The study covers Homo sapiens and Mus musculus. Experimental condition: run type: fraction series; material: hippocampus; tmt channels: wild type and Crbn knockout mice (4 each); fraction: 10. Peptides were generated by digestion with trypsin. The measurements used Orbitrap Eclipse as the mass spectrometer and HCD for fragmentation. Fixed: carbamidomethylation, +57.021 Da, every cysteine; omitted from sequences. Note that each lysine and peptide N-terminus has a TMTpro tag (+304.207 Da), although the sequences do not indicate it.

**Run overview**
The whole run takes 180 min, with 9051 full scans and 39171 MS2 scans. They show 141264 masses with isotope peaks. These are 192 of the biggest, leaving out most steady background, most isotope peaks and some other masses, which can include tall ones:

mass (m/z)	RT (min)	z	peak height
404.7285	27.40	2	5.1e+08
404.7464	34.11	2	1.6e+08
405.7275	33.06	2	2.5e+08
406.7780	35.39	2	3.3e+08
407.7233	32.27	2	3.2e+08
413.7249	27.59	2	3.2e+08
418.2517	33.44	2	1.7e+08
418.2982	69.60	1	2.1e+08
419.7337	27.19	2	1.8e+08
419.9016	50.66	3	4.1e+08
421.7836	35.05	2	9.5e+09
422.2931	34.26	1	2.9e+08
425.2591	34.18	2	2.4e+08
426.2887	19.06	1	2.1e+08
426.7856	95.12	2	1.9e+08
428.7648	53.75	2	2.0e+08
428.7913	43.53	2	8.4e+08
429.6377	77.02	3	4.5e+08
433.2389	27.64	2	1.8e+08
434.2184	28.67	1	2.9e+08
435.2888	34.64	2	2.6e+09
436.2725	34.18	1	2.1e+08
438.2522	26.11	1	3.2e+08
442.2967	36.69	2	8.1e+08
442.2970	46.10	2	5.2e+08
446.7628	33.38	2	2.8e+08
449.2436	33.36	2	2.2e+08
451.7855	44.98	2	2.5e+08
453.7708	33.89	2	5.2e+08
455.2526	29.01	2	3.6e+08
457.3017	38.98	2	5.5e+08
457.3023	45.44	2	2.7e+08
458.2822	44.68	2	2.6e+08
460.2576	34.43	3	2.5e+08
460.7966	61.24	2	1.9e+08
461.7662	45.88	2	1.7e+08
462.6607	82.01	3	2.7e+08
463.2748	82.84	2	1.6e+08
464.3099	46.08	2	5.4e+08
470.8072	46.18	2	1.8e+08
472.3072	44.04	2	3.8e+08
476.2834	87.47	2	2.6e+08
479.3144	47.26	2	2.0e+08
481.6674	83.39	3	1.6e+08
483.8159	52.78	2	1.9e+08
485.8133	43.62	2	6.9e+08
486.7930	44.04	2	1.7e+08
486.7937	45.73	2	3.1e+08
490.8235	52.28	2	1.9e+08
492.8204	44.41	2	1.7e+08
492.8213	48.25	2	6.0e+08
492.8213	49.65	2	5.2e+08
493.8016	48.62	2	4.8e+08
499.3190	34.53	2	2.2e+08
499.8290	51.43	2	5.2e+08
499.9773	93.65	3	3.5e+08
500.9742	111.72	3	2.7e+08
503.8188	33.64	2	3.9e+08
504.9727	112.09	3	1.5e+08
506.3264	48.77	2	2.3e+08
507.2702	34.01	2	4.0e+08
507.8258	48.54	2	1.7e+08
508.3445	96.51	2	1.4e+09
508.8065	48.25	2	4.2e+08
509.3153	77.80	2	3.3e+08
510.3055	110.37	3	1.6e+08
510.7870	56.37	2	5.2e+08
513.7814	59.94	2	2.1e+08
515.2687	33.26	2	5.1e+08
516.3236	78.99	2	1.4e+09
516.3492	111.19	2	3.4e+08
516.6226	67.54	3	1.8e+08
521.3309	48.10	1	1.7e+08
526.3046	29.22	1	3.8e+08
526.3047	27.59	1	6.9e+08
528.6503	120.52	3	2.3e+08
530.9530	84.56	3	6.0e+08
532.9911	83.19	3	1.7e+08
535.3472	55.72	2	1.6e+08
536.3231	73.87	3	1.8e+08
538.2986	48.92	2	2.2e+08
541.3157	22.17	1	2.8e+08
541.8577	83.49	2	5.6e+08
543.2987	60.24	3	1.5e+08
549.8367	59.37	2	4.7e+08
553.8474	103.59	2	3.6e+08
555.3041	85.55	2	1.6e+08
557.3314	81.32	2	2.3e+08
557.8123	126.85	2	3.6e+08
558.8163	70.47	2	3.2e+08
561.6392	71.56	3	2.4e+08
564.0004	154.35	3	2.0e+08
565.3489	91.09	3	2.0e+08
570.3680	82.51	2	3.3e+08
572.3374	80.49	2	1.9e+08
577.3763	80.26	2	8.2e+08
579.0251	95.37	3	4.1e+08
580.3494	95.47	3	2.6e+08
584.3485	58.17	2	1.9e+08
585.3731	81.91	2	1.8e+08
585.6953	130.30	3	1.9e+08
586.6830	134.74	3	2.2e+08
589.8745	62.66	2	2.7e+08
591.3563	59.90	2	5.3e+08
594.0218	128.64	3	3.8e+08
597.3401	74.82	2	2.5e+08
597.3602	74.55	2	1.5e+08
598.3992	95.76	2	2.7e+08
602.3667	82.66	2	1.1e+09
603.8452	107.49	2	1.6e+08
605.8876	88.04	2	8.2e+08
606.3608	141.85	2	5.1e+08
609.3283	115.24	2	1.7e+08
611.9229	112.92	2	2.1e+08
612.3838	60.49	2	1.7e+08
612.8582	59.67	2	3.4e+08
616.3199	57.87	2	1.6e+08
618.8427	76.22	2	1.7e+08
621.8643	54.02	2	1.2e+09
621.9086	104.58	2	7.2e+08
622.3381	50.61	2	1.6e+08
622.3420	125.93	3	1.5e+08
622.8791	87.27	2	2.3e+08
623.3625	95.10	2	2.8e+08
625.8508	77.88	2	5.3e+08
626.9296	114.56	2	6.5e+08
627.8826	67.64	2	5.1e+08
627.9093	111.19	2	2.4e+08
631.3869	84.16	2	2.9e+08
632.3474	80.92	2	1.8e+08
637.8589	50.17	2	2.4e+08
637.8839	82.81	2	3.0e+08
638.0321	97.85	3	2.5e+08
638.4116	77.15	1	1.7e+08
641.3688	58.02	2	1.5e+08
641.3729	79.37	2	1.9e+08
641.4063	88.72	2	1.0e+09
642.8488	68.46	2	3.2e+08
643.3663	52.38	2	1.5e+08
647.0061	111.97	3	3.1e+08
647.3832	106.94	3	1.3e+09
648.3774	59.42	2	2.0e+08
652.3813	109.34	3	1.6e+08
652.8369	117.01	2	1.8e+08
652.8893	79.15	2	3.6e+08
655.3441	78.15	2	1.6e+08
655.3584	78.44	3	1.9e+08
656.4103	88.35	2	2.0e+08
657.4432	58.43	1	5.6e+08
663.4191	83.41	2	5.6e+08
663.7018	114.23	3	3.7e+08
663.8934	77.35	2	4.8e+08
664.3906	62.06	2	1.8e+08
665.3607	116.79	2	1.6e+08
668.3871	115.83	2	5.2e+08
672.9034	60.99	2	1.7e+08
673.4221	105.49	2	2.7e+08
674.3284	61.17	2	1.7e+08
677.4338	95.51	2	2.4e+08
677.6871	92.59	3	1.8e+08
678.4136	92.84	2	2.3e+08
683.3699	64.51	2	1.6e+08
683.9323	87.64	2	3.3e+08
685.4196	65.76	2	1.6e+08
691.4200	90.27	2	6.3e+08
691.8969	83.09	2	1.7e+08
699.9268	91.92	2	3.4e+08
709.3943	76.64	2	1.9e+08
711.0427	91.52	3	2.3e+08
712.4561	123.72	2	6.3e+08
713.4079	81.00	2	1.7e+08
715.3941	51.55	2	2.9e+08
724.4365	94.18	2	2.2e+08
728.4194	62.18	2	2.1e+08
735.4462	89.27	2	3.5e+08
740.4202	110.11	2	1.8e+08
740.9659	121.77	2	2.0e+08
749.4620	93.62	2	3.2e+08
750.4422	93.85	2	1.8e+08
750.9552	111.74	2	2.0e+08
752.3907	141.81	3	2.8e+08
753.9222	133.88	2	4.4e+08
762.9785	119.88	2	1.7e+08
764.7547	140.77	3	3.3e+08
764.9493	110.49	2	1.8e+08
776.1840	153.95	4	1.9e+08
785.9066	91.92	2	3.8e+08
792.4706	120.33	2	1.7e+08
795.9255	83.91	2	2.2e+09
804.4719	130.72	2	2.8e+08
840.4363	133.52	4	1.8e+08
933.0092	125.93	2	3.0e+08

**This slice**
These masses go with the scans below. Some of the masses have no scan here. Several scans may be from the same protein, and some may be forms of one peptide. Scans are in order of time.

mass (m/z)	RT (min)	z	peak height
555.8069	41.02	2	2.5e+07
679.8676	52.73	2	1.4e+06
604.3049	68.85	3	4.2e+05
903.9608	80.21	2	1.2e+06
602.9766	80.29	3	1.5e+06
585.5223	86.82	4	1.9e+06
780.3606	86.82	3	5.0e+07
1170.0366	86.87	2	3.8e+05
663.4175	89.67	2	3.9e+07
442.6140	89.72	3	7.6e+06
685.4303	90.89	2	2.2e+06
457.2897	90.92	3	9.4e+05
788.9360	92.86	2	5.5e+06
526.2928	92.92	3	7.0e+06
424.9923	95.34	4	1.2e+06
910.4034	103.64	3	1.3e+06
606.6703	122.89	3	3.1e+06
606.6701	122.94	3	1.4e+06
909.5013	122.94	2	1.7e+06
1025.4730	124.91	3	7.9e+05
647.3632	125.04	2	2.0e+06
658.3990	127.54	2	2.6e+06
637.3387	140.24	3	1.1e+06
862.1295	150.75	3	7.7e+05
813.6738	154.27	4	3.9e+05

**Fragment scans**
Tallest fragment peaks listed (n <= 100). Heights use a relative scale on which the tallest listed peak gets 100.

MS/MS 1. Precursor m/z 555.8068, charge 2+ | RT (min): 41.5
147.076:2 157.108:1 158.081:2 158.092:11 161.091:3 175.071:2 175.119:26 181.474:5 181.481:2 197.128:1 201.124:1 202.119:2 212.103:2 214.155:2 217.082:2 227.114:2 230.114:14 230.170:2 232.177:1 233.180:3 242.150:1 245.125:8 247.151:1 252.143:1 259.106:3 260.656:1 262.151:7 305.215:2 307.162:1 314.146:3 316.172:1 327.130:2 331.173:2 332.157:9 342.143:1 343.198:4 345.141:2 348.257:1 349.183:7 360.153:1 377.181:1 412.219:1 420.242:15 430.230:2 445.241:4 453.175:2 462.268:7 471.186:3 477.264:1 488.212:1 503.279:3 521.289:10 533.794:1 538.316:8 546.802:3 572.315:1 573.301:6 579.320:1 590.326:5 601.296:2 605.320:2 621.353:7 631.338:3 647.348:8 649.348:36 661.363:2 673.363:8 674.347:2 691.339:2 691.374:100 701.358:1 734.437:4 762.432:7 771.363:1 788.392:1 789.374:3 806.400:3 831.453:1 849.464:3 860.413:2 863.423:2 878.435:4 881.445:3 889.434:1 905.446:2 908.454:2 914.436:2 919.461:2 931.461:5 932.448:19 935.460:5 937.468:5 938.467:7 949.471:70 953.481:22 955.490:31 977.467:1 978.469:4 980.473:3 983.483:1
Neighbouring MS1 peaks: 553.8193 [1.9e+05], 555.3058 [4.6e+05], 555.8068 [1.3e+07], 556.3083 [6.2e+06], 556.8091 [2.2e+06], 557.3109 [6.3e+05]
First choice: DTQISSR
How sure: very high, 99%
Runners-up: nothing close
Assigned peaks: 147.076 [int SS-CO]; 157.108 [y(1)-H2O]; 158.092 [y(1)-NH3]; 175.071 [int SS]; 175.119 [y(1)]; 201.124 [int IS]; 202.119 [int TQ-CO]; 212.103 [int TQ-H2O]; 214.155 [int QI-CO]; 230.114 [int TQ]; 242.150 [int QI]; 245.125 [y(2)-NH3]; 262.151 [y(2)]; 305.215 [whole tag]; 331.173 [y(3)-H2O]; 332.157 [y(3)-NH3]; 343.198 [int TQI]; 349.183 [y(3)]; 420.242 [b(1)]; 430.230 [int TQIS]; 445.241 [y(4)-NH3]; 462.268 [y(4)]; 503.279 [b(2)-H2O]; 521.289 [b(2)]; 546.802 [precursor-H2O²⁺]; 572.315 [y(5)-H2O]; 573.301 [y(5)-NH3]; 590.326 [y(5)]; 621.353 [a(3)]; 631.338 [b(3)-H2O]; 649.348 [b(3)]; 673.363 [y(6)-H2O]; 674.347 [y(6)-NH3]; 691.374 [y(6)]; 734.437 [a(4)]; 762.432 [b(4)]; 831.453 [b(5)-H2O]; 849.464 [b(5)]

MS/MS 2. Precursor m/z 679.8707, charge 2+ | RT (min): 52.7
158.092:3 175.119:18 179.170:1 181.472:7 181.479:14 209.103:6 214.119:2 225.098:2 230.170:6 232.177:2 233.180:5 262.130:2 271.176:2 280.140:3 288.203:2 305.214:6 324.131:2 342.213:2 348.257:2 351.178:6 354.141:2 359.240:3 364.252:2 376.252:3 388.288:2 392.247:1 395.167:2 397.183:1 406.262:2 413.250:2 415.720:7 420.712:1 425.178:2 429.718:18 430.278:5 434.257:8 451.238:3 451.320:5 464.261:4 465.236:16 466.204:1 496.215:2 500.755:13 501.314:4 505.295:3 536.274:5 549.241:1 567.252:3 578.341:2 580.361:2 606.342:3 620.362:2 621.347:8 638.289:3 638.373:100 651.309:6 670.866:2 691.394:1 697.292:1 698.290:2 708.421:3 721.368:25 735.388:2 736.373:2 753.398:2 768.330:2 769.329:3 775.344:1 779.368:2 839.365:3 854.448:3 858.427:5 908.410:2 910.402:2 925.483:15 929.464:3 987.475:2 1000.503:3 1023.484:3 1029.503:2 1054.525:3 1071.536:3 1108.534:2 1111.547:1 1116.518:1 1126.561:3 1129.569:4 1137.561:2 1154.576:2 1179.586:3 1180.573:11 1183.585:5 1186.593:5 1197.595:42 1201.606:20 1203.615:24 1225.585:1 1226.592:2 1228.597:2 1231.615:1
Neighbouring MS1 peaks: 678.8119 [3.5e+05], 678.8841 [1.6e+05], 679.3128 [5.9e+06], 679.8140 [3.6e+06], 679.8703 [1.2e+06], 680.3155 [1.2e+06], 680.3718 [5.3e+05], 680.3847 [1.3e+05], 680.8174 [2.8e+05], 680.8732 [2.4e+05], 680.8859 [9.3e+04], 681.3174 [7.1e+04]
First choice: EATDHAAALR
How sure: very high, 99%
Runners-up: nothing close
Assigned peaks: 158.092 [y(1)-NH3]; 175.119 [y(1)]; 209.103 [int HA]; 214.119 [int AAA]; 271.176 [y(2)-NH3]; 280.140 [int HAA]; 288.203 [y(2)]; 305.214 [whole tag]; 324.131 [int DHA]; 342.213 [y(3)-NH3]; 351.178 [int HAAA]; 354.141 [int TDH]; 359.240 [y(3)]; 395.167 [int DHAA]; 406.262 [a(1)]; 413.250 [y(4)-NH3]; 420.712 [b(5)-H2O²⁺]; 425.178 [int ATDH]; 429.718 [b(5)²⁺]; 430.278 [y(4)]; 434.257 [b(1)]; 465.236 [b(6)²⁺]; 500.755 [b(7)²⁺]; 501.314 [y(5)]; 505.295 [b(2)]; 536.274 [b(8)²⁺]; 578.341 [a(3)]; 606.342 [b(3)]; 621.347 [y(6)-NH3]; 638.373 [y(6)]; 670.866 [precursor-H2O²⁺]; 721.368 [b(4)]; 735.388 [y(7)-H2O]; 736.373 [y(7)-NH3]; 753.398 [y(7)]; 854.448 [y(8)]; 858.427 [b(5)]; 925.483 [y(9)]; 929.464 [b(6)]; 1000.503 [b(7)]; 1071.536 [b(8)]

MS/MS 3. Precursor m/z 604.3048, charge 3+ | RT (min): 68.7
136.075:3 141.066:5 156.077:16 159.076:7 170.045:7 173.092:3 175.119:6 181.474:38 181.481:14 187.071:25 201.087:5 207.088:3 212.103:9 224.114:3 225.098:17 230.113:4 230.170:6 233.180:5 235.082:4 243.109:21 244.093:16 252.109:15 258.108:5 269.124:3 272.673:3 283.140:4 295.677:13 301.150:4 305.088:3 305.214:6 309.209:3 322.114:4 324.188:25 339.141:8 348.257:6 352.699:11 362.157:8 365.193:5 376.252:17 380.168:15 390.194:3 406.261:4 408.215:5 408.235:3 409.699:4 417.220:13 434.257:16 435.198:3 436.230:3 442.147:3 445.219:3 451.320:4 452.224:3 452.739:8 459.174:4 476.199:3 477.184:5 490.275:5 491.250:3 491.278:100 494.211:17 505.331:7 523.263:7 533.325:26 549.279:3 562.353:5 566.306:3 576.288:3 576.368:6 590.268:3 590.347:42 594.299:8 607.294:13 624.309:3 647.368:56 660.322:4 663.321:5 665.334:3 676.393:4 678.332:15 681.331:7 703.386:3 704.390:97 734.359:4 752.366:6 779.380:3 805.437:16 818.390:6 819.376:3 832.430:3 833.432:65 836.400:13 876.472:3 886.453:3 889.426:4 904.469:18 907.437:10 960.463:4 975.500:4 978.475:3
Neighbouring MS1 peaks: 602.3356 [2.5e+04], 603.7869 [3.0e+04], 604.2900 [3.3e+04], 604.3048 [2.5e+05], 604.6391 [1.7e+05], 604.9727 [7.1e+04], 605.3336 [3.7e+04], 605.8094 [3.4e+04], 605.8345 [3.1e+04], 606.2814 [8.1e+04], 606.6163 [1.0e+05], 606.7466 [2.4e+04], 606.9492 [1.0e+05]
First choice: ADVGGEAAGTAINHSH
How sure: very high, 99%
Runners-up: nothing close
Assigned peaks: 141.066 [int GT-H2O]; 156.077 [y(1)]; 159.076 [int GT]; 173.092 [int TA]; 187.071 [int GE]; 201.087 [int EA]; 212.103 [int AGT-H2O]; 224.114 [int NH-CO]; 225.098 [y(2)-H2O]; 230.113 [int AGT]; 243.109 [y(2)]; 244.093 [int GGE]; 252.109 [int NH]; 258.108 [int GEA]; 301.150 [int AAGT]; 305.214 [whole tag]; 339.141 [int NHS]; 348.257 [a(1)]; 362.157 [y(3)-H2O]; 365.193 [int INH]; 376.252 [b(1)]; 380.168 [y(3)]; 390.194 [y(7)²⁺]; 409.699 [y(8)-H2O²⁺]; 436.230 [int AINH]; 445.219 [y(9)-H2O²⁺]; 452.224 [int INHS]; 476.199 [y(4)-H2O]; 477.184 [y(4)-NH3]; 491.278 [b(2)]; 494.211 [y(4)]; 562.353 [a(3)]; 590.268 [y(5)-NH3]; 590.347 [b(3)]; 607.294 [y(5)]; 647.368 [b(4)]; 660.322 [y(6)-H2O]; 676.393 [a(5)]; 678.332 [y(6)]; 704.390 [b(5)]; 779.380 [y(7)]; 805.437 [a(6)]; 818.390 [y(8)-H2O]; 819.376 [y(8)-NH3]; 833.432 [b(6)]; 836.400 [y(8)]; 876.472 [a(7)]; 886.453 [b(7)-H2O]; 889.426 [y(9)-H2O]; 904.469 [b(7)]; 907.437 [y(9)]; 960.463 [y(10)-H2O]; 975.500 [b(8)]; 978.475 [y(10)]

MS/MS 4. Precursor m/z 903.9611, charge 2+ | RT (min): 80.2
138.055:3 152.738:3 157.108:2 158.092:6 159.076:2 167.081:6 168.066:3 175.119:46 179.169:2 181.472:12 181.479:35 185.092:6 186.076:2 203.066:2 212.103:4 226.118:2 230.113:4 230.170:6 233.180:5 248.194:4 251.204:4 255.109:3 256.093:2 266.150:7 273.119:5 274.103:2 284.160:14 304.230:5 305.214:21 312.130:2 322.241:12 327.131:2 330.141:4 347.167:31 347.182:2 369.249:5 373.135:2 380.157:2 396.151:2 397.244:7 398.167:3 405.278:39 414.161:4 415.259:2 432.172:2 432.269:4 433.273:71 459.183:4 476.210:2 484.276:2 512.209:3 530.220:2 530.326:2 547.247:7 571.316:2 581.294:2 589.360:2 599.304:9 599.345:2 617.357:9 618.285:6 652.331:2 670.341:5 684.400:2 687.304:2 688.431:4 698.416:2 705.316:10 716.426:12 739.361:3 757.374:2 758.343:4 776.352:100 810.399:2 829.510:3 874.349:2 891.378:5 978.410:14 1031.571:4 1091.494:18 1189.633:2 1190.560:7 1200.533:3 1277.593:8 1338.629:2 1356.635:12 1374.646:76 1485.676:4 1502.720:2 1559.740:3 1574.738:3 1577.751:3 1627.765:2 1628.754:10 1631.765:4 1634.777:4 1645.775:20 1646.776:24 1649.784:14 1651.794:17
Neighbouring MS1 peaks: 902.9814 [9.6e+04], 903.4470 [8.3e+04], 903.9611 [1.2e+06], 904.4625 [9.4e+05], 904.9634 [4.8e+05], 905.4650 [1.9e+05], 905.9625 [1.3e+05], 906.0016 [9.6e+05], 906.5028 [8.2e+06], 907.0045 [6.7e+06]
First choice: QPSVISDASAAEGDR
How sure: very high, 99%
Runners-up: nothing close
Assigned peaks: 157.108 [y(1)-H2O]; 158.092 [y(1)-NH3]; 159.076 [int AS]; 167.081 [int PS-H2O]; 175.119 [y(1)]; 185.092 [int PS]; 203.066 [int SD]; 212.103 [int ASA-H2O]; 230.113 [int ASA]; 256.093 [int SDA-H2O]; 266.150 [int PSV-H2O]; 273.119 [y(2)-NH3]; 274.103 [int SDA]; 284.160 [int PSV]; 305.214 [whole tag]; 330.141 [y(3)-NH3]; 347.167 [y(3)]; 373.135 [int AEGD]; 397.244 [int PSVI]; 405.278 [a(1)]; 433.273 [b(1)]; 459.183 [y(4)-NH3]; 476.210 [y(4)]; 484.276 [int PSVIS]; 530.220 [y(5)-NH3]; 530.326 [b(2)]; 547.247 [y(5)]; 589.360 [a(3)]; 599.304 [int PSVISD]; 599.345 [b(3)-H2O]; 617.357 [b(3)]; 618.285 [y(6)]; 687.304 [y(7)-H2O]; 688.431 [a(4)]; 698.416 [b(4)-H2O]; 705.316 [y(7)]; 716.426 [b(4)]; 758.343 [y(8)-H2O]; 776.352 [y(8)]; 829.510 [b(5)]; 874.349 [y(9)-NH3]; 891.378 [y(9)]; 978.410 [y(10)]; 1031.571 [b(7)]; 1091.494 [y(11)]; 1189.633 [b(9)]; 1190.560 [y(12)]; 1277.593 [y(13)]; 1356.635 [y(14)-H2O]; 1374.646 [y(14)]

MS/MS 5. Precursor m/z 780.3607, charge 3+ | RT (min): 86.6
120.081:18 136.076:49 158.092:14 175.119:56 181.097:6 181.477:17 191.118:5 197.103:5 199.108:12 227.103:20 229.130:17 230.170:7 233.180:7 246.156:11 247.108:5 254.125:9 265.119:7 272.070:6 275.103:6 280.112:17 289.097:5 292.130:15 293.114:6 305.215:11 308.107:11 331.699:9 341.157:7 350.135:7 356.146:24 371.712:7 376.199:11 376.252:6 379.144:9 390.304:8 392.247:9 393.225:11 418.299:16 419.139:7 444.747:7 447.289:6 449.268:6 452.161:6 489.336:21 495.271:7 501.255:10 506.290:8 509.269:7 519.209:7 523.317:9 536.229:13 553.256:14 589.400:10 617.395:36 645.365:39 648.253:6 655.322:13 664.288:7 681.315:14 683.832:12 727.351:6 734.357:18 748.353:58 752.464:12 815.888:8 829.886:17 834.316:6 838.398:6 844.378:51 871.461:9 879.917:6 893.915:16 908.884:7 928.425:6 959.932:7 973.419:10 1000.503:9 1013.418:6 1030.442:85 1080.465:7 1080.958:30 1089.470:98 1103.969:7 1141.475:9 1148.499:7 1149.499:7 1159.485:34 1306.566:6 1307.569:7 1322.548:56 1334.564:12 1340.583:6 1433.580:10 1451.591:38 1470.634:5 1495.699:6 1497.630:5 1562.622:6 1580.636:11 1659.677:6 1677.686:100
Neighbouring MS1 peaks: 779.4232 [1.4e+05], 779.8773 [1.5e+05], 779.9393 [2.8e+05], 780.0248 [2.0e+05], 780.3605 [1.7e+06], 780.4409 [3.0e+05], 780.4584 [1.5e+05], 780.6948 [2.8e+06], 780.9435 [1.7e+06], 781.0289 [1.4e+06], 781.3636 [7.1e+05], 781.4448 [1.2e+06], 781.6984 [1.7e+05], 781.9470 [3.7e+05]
First choice: SGGRPEEYEGEYQCFAR
How sure: very high, 99%
Runners-up: nothing close
Assigned peaks: 120.081 [imm. F]; 136.076 [imm. Y]; 158.092 [y(1)-NH3]; 175.119 [y(1)]; 199.108 [int PE-CO]; 227.103 [int PE]; 229.130 [y(2)-NH3]; 246.156 [y(2)]; 265.119 [int EY-CO]; 275.103 [int EY-H2O]; 280.112 [int CF-CO]; 289.097 [int QC]; 292.130 [int YQ]; 293.114 [int EY]; 305.215 [whole tag]; 308.107 [int CF]; 331.699 [b(4)²⁺]; 341.157 [y(5)²⁺]; 350.135 [int YEG]; 356.146 [int PEE]; 371.712 [b(5)-NH3²⁺]; 376.199 [y(3)-NH3]; 379.144 [int CFA]; 392.247 [b(1)]; 393.225 [y(3)]; 444.747 [b(6)²⁺]; 449.268 [b(2)]; 452.161 [int YQC]; 506.290 [b(3)]; 509.269 [b(7)²⁺]; 519.209 [int PEEY]; 536.229 [y(4)-NH3]; 553.256 [y(4)]; 645.365 [b(4)-NH3]; 648.253 [int PEEYE]; 655.322 [b(9)²⁺]; 664.288 [y(5)-NH3]; 681.315 [y(5)]; 683.832 [b(10)²⁺]; 748.353 [b(11)²⁺]; 829.886 [b(12)²⁺]; 844.378 [y(6)]; 871.461 [b(6)-NH3]; 893.915 [b(13)²⁺]; 908.884 [y(14)-NH3²⁺]; 973.419 [y(7)]; 1000.503 [b(7)-NH3]; 1013.418 [y(8)-NH3]; 1030.442 [y(8)]; 1141.475 [y(9)-H2O]; 1159.485 [y(9)]; 1322.548 [y(10)]; 1433.580 [y(11)-H2O]; 1451.591 [y(11)]; 1495.699 [b(11)]; 1562.622 [y(12)-H2O]; 1580.636 [y(12)]; 1659.677 [y(13)-H2O]; 1677.686 [y(13)]

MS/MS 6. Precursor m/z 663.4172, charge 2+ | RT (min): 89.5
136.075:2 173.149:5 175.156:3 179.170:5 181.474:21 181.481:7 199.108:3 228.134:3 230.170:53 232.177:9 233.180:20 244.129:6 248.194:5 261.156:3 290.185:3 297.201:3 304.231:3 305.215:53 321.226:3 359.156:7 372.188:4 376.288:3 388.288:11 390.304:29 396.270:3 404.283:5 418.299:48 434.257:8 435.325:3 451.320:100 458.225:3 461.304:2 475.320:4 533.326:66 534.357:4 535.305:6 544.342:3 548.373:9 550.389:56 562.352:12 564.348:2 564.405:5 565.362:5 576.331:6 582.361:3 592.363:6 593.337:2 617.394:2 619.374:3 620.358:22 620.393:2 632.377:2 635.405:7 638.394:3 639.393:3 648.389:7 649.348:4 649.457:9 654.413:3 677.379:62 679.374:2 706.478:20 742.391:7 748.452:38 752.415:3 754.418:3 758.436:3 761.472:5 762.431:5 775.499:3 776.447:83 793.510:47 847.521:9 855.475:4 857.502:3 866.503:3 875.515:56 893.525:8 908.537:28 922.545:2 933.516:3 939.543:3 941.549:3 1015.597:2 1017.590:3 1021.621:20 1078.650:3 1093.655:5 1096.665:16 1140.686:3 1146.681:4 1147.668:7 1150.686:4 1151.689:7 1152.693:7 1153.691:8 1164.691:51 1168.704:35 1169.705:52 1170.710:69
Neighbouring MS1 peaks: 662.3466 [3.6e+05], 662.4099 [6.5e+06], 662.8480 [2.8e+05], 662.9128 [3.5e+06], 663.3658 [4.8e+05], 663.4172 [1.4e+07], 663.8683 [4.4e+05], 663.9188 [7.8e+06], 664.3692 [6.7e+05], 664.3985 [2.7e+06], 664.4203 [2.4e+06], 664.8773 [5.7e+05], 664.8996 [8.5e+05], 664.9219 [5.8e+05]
First choice: LDSGVVK
How sure: very high, 99%
Runners-up: nothing close
Assigned peaks: 244.129 [int SGV]; 305.215 [whole tag]; 359.156 [int DSGV]; 390.304 [a(1)]; 418.299 [b(1)]; 451.320 [y(1)]; 533.326 [b(2)]; 550.389 [y(2)]; 592.363 [a(3)]; 620.358 [b(3)]; 649.457 [y(3)]; 654.413 [precursor-H2O²⁺]; 677.379 [b(4)]; 706.478 [y(4)]; 748.452 [a(5)]; 758.436 [b(5)-H2O]; 775.499 [y(5)-H2O]; 776.447 [b(5)]; 793.510 [y(5)]; 847.521 [a(6)]; 857.502 [b(6)-H2O]; 875.515 [b(6)]; 908.537 [y(6)]

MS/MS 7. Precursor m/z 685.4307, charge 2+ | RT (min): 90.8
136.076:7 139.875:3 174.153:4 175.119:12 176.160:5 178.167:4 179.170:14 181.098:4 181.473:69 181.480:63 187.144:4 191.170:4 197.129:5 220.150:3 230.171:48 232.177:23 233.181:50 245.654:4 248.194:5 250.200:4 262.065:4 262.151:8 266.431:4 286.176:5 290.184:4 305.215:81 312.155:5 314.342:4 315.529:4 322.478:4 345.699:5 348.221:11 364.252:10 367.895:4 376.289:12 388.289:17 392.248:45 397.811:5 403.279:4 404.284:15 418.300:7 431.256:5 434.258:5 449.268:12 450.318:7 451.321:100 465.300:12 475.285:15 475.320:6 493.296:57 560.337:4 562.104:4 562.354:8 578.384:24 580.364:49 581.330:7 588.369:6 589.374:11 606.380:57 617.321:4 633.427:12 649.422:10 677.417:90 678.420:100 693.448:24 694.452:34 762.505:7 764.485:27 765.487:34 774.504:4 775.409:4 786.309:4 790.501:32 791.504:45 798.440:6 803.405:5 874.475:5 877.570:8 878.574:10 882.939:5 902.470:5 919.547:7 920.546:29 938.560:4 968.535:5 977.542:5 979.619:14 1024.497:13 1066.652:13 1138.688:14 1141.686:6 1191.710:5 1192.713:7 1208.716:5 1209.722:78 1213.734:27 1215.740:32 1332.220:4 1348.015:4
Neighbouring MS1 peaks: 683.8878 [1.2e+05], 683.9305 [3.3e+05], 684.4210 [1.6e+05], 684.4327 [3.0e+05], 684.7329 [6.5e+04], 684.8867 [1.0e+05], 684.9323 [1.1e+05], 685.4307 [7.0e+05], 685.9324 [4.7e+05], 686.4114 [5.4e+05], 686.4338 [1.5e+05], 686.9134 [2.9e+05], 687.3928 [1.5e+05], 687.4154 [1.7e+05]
First choice: STIAIEK
How sure: very high, 99%
Runners-up: nothing close
Assigned peaks: 286.176 [int TIA]; 305.215 [whole tag]; 364.252 [a(1)]; 392.248 [b(1)]; 451.321 [y(1)]; 465.300 [a(2)]; 475.285 [b(2)-H2O]; 493.296 [b(2)]; 562.354 [y(2)-H2O]; 578.384 [a(3)]; 580.364 [y(2)]; 588.369 [b(3)-H2O]; 606.380 [b(3)]; 649.422 [a(4)]; 677.417 [b(4)]; 693.448 [y(3)]; 762.505 [a(5)]; 764.485 [y(4)]; 790.501 [b(5)]; 877.570 [y(5)]; 919.547 [b(6)]

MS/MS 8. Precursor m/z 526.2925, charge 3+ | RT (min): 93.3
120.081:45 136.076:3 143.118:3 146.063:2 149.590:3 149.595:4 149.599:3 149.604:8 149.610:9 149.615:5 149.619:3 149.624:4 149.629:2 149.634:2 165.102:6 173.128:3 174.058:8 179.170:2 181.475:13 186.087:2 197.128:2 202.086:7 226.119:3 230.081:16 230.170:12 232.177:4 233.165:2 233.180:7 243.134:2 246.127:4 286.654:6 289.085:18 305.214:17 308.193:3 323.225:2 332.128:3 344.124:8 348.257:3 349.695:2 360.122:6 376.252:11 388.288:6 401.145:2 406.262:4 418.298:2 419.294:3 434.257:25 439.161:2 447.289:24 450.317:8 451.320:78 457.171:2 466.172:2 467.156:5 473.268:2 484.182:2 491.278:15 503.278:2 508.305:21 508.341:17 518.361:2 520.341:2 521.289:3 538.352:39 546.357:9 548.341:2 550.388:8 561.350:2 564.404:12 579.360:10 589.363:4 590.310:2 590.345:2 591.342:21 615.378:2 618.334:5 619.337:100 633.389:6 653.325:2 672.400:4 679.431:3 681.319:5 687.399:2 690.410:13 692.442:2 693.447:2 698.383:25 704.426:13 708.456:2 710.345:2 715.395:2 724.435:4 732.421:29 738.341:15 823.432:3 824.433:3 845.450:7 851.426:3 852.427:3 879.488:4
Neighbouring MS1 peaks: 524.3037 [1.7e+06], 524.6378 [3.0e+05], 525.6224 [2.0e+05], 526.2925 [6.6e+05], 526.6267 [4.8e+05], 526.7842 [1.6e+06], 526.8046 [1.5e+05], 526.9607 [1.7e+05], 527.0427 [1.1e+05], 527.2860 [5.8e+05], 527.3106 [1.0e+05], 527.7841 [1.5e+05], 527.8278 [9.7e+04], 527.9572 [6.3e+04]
First choice: EGQIFCSK
How sure: very high, 99%
Runners-up: nothing close
Assigned peaks: 120.081 [imm. F]; 186.087 [int GQ]; 305.214 [whole tag]; 349.695 [y(3)²⁺]; 406.262 [a(1)]; 434.257 [b(1)]; 451.320 [y(1)]; 473.268 [b(2)-H2O]; 491.278 [b(2)]; 520.341 [y(2)-H2O]; 538.352 [y(2)]; 591.342 [a(3)]; 619.337 [b(3)]; 698.383 [y(3)]; 704.426 [a(4)]; 715.395 [b(4)-NH3]; 732.421 [b(4)]; 845.450 [y(4)]; 879.488 [b(5)]
Apparently also in the isolation window: ESCGLCLK (3+), giving 521.289 [b(2)]; 564.404 [y(2)]; 681.319 [b(3)]; 724.435 [y(3)]; 738.341 [b(4)]; 851.426 [b(5)]

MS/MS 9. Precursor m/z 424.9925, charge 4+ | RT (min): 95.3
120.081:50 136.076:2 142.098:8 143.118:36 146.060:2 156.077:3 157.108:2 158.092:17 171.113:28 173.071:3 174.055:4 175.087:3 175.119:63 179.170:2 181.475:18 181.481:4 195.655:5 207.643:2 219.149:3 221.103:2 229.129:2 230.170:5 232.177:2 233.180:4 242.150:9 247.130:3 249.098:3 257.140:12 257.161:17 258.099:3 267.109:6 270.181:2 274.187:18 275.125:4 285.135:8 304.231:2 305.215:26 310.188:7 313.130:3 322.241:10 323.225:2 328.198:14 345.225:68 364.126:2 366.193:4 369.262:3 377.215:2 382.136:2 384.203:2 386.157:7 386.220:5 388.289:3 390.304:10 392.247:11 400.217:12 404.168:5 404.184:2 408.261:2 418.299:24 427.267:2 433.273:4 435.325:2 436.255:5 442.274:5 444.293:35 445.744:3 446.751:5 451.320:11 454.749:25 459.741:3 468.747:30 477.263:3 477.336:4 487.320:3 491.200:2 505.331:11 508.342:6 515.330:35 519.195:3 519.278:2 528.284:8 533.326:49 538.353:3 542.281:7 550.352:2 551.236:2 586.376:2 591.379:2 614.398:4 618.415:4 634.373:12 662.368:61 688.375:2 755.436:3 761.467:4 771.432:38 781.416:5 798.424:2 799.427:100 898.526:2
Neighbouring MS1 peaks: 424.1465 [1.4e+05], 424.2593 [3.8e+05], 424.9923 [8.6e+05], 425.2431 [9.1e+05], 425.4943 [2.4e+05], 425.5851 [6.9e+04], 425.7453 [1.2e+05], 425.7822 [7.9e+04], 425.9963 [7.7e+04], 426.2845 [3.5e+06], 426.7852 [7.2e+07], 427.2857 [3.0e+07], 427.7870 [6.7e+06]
First choice: IDEHHFVAVAVR
How sure: very high, 99%
Runners-up: nothing close
Assigned peaks: 120.081 [imm. F]; 143.118 [int VA-CO]; 157.108 [y(1)-H2O]; 158.092 [y(1)-NH3]; 171.113 [int VA]; 175.119 [y(1)]; 242.150 [int AVA]; 247.130 [int HH-CO]; 249.098 [int EH-H2O]; 257.140 [int HF-CO]; 257.161 [y(2)-NH3]; 267.109 [int EH]; 270.181 [int VAV]; 274.187 [y(2)]; 275.125 [int HH]; 285.135 [int HF]; 305.215 [whole tag]; 328.198 [y(3)-NH3]; 345.225 [y(3)]; 364.126 [int DEH-H2O]; 382.136 [int DEH]; 384.203 [int HFV]; 386.157 [int EHH-H2O]; 390.304 [a(1)]; 400.217 [b(4)²⁺]; 404.168 [int EHH]; 418.299 [b(1)]; 427.267 [y(4)-NH3]; 444.293 [y(4)]; 459.741 [b(5)-H2O²⁺]; 468.747 [b(5)²⁺]; 505.331 [a(2)]; 515.330 [y(5)]; 519.195 [int DEHH]; 533.326 [b(2)]; 542.281 [b(6)²⁺]; 551.236 [int EHHF]; 614.398 [y(6)]; 634.373 [a(3)]; 662.368 [b(3)]; 761.467 [y(7)]; 771.432 [a(4)]; 781.416 [b(4)-H2O]; 799.427 [b(4)]; 898.526 [y(8)]

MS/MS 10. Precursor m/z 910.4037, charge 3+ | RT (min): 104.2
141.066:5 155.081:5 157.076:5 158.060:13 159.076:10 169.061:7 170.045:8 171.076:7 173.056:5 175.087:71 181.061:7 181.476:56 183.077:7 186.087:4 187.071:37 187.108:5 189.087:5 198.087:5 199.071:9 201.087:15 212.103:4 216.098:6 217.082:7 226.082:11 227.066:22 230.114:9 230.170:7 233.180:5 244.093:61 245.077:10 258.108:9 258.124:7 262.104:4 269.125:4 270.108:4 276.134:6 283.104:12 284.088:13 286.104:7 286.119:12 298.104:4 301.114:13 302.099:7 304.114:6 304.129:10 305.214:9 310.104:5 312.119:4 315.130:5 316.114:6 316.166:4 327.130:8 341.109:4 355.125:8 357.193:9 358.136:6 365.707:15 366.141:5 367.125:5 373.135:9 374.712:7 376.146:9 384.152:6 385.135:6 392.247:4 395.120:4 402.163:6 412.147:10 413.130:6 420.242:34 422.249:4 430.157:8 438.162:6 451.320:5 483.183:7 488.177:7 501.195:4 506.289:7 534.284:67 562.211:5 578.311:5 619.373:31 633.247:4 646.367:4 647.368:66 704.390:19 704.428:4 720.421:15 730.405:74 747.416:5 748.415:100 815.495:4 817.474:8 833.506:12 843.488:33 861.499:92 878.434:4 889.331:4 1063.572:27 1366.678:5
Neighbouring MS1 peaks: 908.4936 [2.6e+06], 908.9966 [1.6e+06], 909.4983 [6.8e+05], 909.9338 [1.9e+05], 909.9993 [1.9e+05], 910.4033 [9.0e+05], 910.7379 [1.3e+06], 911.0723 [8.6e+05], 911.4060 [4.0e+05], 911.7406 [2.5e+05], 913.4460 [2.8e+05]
First choice: unidentified

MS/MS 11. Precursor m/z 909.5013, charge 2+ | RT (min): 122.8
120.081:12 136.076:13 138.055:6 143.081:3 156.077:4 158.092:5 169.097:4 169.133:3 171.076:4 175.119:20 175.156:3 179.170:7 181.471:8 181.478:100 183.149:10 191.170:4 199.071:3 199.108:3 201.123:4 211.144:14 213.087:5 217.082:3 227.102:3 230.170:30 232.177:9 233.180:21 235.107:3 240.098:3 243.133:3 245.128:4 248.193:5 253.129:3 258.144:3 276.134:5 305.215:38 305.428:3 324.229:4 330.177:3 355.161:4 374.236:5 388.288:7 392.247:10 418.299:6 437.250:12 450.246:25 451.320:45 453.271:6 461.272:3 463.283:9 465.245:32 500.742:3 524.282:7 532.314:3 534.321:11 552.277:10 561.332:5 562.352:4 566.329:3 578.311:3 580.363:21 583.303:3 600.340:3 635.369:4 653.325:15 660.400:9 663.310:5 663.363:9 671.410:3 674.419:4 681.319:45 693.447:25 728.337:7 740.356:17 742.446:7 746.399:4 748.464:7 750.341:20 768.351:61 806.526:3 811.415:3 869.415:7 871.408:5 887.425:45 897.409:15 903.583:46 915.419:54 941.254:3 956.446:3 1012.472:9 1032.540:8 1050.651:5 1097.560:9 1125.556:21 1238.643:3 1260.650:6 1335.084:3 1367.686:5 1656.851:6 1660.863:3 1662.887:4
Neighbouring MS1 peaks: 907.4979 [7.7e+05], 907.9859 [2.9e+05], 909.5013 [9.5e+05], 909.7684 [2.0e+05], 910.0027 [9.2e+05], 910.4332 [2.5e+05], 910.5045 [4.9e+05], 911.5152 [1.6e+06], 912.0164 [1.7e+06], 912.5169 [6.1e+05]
First choice: CSESFPLLEK
How sure: very high, 99%
Runners-up: nothing close
Assigned peaks: 120.081 [imm. F]; 183.149 [int PL-CO]; 199.071 [int SE-H2O]; 211.144 [int PL]; 217.082 [int SE]; 235.107 [int SF]; 243.133 [int LE]; 245.128 [int FP]; 305.215 [whole tag]; 324.229 [int PLL]; 437.250 [a(1)]; 451.320 [y(1)]; 453.271 [int PLLE]; 465.245 [b(1)]; 524.282 [a(2)]; 552.277 [b(2)]; 562.352 [y(2)-H2O]; 580.363 [y(2)]; 653.325 [a(3)]; 663.310 [b(3)-H2O]; 681.319 [b(3)]; 693.447 [y(3)]; 740.356 [a(4)]; 750.341 [b(4)-H2O]; 768.351 [b(4)]; 806.526 [y(4)]; 887.425 [a(5)]; 897.409 [b(5)-H2O]; 903.583 [y(5)]; 915.419 [b(5)]; 1012.472 [b(6)]; 1050.651 [y(6)]; 1097.560 [a(7)]; 1125.556 [b(7)]; 1238.643 [b(8)]; 1367.686 [b(9)]

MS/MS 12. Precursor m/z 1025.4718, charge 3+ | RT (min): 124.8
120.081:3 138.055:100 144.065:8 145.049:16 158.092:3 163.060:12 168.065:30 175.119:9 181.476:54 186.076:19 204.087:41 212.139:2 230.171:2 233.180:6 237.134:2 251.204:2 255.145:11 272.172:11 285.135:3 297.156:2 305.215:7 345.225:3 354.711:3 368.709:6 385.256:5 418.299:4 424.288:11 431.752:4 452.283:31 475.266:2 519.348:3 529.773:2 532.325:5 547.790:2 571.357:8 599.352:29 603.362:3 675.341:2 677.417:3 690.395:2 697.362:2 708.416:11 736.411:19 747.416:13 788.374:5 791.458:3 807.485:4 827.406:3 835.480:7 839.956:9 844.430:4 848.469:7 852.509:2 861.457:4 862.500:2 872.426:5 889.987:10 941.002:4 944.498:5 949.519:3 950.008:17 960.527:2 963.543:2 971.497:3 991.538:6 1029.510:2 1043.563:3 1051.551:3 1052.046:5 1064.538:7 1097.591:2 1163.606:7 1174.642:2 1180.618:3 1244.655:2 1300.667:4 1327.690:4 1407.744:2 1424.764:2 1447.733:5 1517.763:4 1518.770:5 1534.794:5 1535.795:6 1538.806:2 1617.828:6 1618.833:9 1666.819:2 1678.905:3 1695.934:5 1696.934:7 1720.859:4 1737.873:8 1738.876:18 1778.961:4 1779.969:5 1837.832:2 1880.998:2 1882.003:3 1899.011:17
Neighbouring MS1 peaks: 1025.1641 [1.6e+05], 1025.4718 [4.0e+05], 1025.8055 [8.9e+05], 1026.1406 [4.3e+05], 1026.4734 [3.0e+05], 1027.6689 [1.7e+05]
First choice: FFHVN(+1378.48)GSAFLPR
How sure: high, 90%
Runners-up: nothing close
Assigned peaks: 120.081 [imm. F]; 138.055 [ox HexNAc fragment]; 144.065 [ox HexNAc fragment]; 158.092 [y(1)-NH3]; 168.065 [ox HexNAc-2H2O]; 175.119 [y(1)]; 186.076 [ox HexNAc-H2O]; 204.087 [ox HexNAc]; 237.134 [int HV]; 255.145 [y(2)-NH3]; 272.172 [y(2)]; 285.135 [int FH]; 305.215 [whole tag]; 368.709 [b(3)²⁺]; 385.256 [y(3)]; 424.288 [a(1)]; 452.283 [b(1)]; 475.266 [b(5)²⁺]; 532.325 [y(4)]; 571.357 [a(2)]; 599.352 [b(2)]; 603.362 [y(5)]; 690.395 [y(6)]; 708.416 [a(3)]; 736.411 [b(3)]; 747.416 [y(7)]; 807.485 [a(4)]; 835.480 [b(4)]; 844.430 [y(8)-NH3]; 848.469 [Y0²⁺]; 861.457 [y(8)]; 949.519 [b(5)]; 950.008 [Y1²⁺]; 960.527 [y(9)]; 1051.551 [Y2²⁺]; 1052.046 [Y2²⁺+i]; 1097.591 [y(10)]; 1244.655 [y(11)]; 1407.744 [b(10)-NH3]; 1424.764 [b(10)]; 1695.934 [Y0]; 1696.934 [Y0+i]; 1899.011 [Y1]

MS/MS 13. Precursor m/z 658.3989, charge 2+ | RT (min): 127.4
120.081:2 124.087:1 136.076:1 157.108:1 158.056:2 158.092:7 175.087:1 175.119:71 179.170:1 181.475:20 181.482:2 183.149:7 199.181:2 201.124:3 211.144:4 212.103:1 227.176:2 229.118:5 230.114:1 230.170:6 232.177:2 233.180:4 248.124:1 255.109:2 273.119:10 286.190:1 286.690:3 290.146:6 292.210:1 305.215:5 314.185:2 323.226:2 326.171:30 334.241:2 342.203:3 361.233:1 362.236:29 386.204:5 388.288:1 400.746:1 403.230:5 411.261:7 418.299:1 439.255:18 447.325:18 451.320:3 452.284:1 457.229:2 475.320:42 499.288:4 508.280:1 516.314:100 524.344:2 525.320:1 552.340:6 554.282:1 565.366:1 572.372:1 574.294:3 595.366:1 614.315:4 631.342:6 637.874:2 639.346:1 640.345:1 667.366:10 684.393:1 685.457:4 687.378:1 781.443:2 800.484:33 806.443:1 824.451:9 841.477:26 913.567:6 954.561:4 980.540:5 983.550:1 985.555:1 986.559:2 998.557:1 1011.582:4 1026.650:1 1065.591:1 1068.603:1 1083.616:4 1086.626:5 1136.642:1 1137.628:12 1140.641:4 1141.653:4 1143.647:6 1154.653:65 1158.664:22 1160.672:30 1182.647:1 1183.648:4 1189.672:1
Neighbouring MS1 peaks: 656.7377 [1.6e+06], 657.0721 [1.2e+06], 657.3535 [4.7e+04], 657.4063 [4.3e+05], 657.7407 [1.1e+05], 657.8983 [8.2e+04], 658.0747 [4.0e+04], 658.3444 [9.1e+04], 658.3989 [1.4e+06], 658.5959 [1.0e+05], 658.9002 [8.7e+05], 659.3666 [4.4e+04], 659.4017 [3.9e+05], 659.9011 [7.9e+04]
First choice: GIPIDLLDR
How sure: low, 50%
Runners-up: GIPLDLLDR (low, 50%)
These differ only by I and L, which have the same mass.
Assigned peaks, taking the likeliest candidate: 157.108 [y(1)-H2O]; 158.092 [y(1)-NH3]; 175.119 [y(1)]; 183.149 [int IP-CO]; 199.181 [int LL-CO]; 201.124 [int ID-CO]; 211.144 [int IP]; 227.176 [int LL]; 229.118 [int ID]; 273.119 [y(2)-NH3]; 290.146 [y(2)]; 305.215 [whole tag]; 326.171 [int PID]; 334.241 [a(1)]; 342.203 [int IDL]; 362.236 [b(1)]; 386.204 [y(3)-NH3]; 403.230 [y(3)]; 439.255 [int IPID]; 447.325 [a(2)]; 457.229 [int DLLD]; 475.320 [b(2)]; 499.288 [y(4)-NH3]; 516.314 [y(4)]; 552.340 [int PIDLL]; 572.372 [b(3)]; 614.315 [y(5)-NH3]; 631.342 [y(5)]; 667.366 [int PIDLLD]; 685.457 [b(4)]; 800.484 [b(5)]; 824.451 [y(7)-NH3]; 841.477 [y(7)]; 913.567 [b(6)]; 954.561 [y(8)]; 1026.650 [b(7)]

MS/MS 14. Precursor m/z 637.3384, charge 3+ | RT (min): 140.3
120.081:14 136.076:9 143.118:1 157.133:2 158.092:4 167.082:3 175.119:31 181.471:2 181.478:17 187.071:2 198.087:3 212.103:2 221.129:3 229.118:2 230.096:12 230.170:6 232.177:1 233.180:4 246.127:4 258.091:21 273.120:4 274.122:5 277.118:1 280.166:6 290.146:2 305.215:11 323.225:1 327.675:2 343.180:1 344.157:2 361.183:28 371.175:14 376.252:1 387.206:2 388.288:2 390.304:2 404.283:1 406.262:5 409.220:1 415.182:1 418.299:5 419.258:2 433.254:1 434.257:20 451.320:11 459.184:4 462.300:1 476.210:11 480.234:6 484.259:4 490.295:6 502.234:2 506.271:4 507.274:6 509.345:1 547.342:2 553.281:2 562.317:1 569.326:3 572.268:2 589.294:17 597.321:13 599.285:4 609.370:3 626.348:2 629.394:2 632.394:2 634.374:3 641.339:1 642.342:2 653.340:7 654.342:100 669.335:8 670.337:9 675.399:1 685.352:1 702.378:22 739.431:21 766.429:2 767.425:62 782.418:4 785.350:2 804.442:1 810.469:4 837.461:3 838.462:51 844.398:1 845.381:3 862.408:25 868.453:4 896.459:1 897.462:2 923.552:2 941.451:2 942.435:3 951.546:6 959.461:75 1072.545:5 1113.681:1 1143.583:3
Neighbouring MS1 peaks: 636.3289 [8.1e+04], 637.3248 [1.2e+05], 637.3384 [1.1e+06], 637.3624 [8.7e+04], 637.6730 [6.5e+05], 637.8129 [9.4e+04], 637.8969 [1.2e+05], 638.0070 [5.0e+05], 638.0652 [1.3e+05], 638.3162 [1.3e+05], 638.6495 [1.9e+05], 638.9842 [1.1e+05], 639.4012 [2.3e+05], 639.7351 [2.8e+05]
First choice: EYGIALPCLLDADR
How sure: very high, 99%
Runners-up: nothing close
Assigned peaks: 136.076 [imm. Y]; 158.092 [y(1)-NH3]; 175.119 [y(1)]; 187.071 [int DA]; 229.118 [int LD]; 230.096 [y(4)-NH3²⁺]; 246.127 [int CL-CO]; 258.091 [int PC]; 273.120 [y(2)-NH3]; 274.122 [int CL]; 290.146 [y(2)]; 305.215 [whole tag]; 343.180 [y(6)-NH3²⁺]; 344.157 [y(3)-NH3]; 361.183 [y(3)]; 371.175 [int LPC]; 387.206 [int CLL]; 406.262 [a(1)]; 415.182 [int LDAD]; 434.257 [b(1)]; 459.184 [y(4)-NH3]; 476.210 [y(4)]; 480.234 [y(8)²⁺]; 484.259 [int LPCL]; 502.234 [int CLLD]; 569.326 [a(2)]; 572.268 [y(5)-NH3]; 589.294 [y(5)]; 597.321 [b(2)]; 599.285 [int PCLLD]; 626.348 [a(3)]; 654.342 [b(3)]; 685.352 [y(6)-NH3]; 702.378 [y(6)]; 739.431 [a(4)]; 767.425 [b(4)]; 810.469 [a(5)]; 838.462 [b(5)]; 844.398 [y(7)-H2O]; 845.381 [y(7)-NH3]; 862.408 [y(7)]; 923.552 [a(6)]; 941.451 [y(8)-H2O]; 942.435 [y(8)-NH3]; 951.546 [b(6)]; 959.461 [y(8)]; 1072.545 [y(9)]; 1143.583 [y(10)]

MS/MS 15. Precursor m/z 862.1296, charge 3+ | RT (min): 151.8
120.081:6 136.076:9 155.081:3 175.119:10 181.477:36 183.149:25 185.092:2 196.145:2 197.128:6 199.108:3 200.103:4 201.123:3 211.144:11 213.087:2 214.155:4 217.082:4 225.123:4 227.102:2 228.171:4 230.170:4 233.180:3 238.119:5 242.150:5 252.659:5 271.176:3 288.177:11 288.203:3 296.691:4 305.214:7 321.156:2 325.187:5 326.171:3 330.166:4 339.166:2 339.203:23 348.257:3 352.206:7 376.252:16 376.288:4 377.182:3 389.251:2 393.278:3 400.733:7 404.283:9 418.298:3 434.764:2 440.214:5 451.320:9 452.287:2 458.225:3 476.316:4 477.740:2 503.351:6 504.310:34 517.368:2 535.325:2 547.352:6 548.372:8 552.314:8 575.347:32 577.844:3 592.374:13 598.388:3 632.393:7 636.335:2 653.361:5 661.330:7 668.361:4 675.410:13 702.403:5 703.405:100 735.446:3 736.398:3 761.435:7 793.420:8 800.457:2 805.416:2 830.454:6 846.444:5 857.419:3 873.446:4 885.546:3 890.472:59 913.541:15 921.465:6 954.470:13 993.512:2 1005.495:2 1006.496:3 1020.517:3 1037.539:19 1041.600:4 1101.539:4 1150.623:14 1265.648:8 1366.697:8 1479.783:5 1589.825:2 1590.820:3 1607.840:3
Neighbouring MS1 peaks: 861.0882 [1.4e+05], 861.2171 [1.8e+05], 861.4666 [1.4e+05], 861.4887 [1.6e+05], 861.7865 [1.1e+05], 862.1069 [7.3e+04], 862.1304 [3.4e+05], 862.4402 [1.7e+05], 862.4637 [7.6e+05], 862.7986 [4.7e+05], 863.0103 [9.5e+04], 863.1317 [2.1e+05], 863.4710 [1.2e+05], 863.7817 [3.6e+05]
First choice: AQAQPIQLTDLFPGM(+15.99)TYTLR
How sure: very high, 99%
Runners-up: nothing close
Assigned peaks: 120.081 [imm. F]; 136.076 [imm. Y]; 175.119 [y(1)]; 271.176 [y(2)-NH3]; 288.203 [y(2)]; 305.214 [whole tag]; 330.166 [int LTD]; 339.203 [int QPI]; 348.257 [a(1)]; 376.252 [b(1)]; 389.251 [y(3)]; 452.287 [int PIQL]; 458.225 [int QLTD]; 476.316 [a(2)]; 477.740 [y(8)²⁺]; 504.310 [b(2)]; 547.352 [a(3)]; 552.314 [y(4)]; 575.347 [b(3)]; 636.335 [y(5)-NH3]; 653.361 [y(5)]; 668.361 [int PIQLTD]; 675.410 [a(4)]; 703.405 [b(4)]; 736.398 [y(6)-CH4SO]; 793.420 [y(7)-CH4SO]; 800.457 [b(5)]; 857.419 [y(7)]; 885.546 [a(6)]; 890.472 [y(8)-CH4SO]; 913.541 [b(6)]; 954.470 [y(8)]; 1037.539 [y(9)-CH4SO]; 1041.600 [b(7)]; 1101.539 [y(9)]; 1150.623 [y(10)-CH4SO]; 1265.648 [y(11)-CH4SO]; 1366.697 [y(12)-CH4SO]; 1479.783 [y(13)-CH4SO]; 1607.840 [y(14)-CH4SO]

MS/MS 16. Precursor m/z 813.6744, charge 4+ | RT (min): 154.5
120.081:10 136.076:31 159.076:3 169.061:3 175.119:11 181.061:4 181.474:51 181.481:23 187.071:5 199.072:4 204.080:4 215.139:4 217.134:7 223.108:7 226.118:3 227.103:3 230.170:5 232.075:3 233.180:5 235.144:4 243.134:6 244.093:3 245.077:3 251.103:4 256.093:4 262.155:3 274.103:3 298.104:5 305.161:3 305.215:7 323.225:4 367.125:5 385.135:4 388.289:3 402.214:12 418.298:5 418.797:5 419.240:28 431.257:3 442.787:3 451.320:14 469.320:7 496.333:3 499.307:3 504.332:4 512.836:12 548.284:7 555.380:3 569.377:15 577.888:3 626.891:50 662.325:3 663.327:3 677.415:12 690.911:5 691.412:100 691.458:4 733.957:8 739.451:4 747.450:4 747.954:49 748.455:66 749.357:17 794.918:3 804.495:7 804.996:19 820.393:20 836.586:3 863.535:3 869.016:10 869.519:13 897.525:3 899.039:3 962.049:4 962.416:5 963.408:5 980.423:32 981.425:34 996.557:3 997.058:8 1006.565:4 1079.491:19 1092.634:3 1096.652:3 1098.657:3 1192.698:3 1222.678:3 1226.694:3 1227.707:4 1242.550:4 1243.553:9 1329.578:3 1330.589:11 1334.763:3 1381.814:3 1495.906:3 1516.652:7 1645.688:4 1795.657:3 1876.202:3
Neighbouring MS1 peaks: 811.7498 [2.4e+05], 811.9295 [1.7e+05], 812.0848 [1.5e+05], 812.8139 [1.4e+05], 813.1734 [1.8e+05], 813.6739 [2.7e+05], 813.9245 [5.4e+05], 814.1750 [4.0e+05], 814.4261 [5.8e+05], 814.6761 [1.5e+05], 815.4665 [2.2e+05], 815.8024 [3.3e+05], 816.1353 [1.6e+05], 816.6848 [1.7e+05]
First choice: KVTSLDELLEGESYVCASNEPFR
How sure: very high, 99%
Runners-up: nothing close
Assigned peaks: 120.081 [imm. F]; 136.076 [imm. Y]; 159.076 [int AS]; 169.061 [int EG-H2O]; 175.119 [y(1)]; 187.071 [int EG]; 204.080 [int CA-CO]; 215.139 [int EL-CO]; 223.108 [int SY-CO]; 227.103 [int EP]; 232.075 [int CA]; 243.134 [int EL]; 244.093 [int NE]; 245.077 [int DE]; 251.103 [int SY]; 256.093 [int GES-H2O]; 274.103 [int GES]; 305.161 [y(2)-NH3]; 305.215 [whole tag]; 402.214 [y(3)-NH3]; 418.797 [b(2)²⁺]; 419.240 [y(3)]; 469.320 [b(3)²⁺]; 512.836 [b(4)²⁺]; 548.284 [y(4)]; 569.377 [b(5)²⁺]; 626.891 [b(6)²⁺]; 662.325 [y(5)]; 691.412 [b(7)²⁺]; 747.954 [b(8)²⁺]; 748.455 [b(8)²⁺+i]; 749.357 [y(6)]; 804.495 [b(9)²⁺]; 820.393 [y(7)]; 836.586 [b(2)]; 869.016 [b(10)²⁺]; 869.519 [b(10)²⁺+i]; 897.525 [b(11)²⁺]; 962.049 [b(12)²⁺]; 962.416 [y(8)-H2O]; 980.423 [y(8)]; 981.425 [y(8)+i]; 996.557 [b(13)-H2O²⁺]; 997.058 [b(13)-NH3²⁺]; 1079.491 [y(9)]; 1242.550 [y(10)]; 1329.578 [y(11)]; 1381.814 [b(7)]

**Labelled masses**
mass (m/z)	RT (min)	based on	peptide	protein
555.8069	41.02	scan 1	DTQISSR	Nfasc
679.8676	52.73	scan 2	EATDHAAALR	Kazn
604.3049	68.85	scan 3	ADVGGEAAGTAINHSH	Btbd17
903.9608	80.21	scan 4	QPSVISDASAAEGDR	Kazn
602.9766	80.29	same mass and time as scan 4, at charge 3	QPSVISDASAAEGDR	Kazn
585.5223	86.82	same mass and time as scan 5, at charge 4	SGGRPEEYEGEYQCFAR	Nfasc
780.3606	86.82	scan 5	SGGRPEEYEGEYQCFAR	Nfasc
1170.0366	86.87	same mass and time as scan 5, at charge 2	SGGRPEEYEGEYQCFAR	Nfasc
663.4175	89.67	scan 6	LDSGVVK	Dclk2 (or a close relative)
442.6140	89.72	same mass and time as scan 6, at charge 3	LDSGVVK	Dclk2 (or a close relative)
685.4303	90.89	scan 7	STIAIEK	Ube4b
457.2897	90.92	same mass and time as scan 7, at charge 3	STIAIEK	Ube4b
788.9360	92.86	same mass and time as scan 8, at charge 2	EGQIFCSK	Dclk2
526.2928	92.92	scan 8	EGQIFCSK	Dclk2
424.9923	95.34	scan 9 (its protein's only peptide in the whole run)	IDEHHFVAVAVR	Aasdhppt (rests on one peptide)
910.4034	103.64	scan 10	unlabelled	-
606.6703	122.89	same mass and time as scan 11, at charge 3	CSESFPLLEK	Dclk2
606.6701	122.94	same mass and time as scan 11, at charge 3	CSESFPLLEK	Dclk2
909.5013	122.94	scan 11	CSESFPLLEK	Dclk2
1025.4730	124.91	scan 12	FFHVN(+1378.48)GSAFLPR	Btbd17
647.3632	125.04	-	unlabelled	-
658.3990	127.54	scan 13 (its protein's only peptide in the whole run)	GIPIDLLDR (I or L uncertain)	Ruvbl2 (or a close relative) (rests on one peptide)
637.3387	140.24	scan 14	EYGIALPCLLDADR	Nub1
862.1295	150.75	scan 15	AQAQPIQLTDLFPGM(+15.99)TYTLR	Nfasc
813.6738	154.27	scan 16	KVTSLDELLEGESYVCASNEPFR	Dclk2

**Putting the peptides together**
- Scans 1, 5 and 15: 3 peptides of Neurofascin (Nfasc, Q810U3). These scans cover residues 105-121, 397-403 and 1057-1076 of its 1240 residues.
- Scans 2 and 4: 2 peptides of Kazrin (Kazn, Q69ZS8). These scans cover residues 219-228 and 320-334 of its 779 residues.
- Scans 3 and 12: 2 peptides of BTB/POZ domain-containing protein 17 (Btbd17, Q9DB72). These scans cover residues 32-47 and 303-314 of its 478 residues.
- Scans 6, 8, 11 and 16: 4 peptides of Serine/threonine-protein kinase DCLK2 (Dclk2, Q6PGN3). These scans cover residues 131-153, 236-242, 383-392 and 697-704 of its 756 residues. 1 of the peptides could also come from a close relative.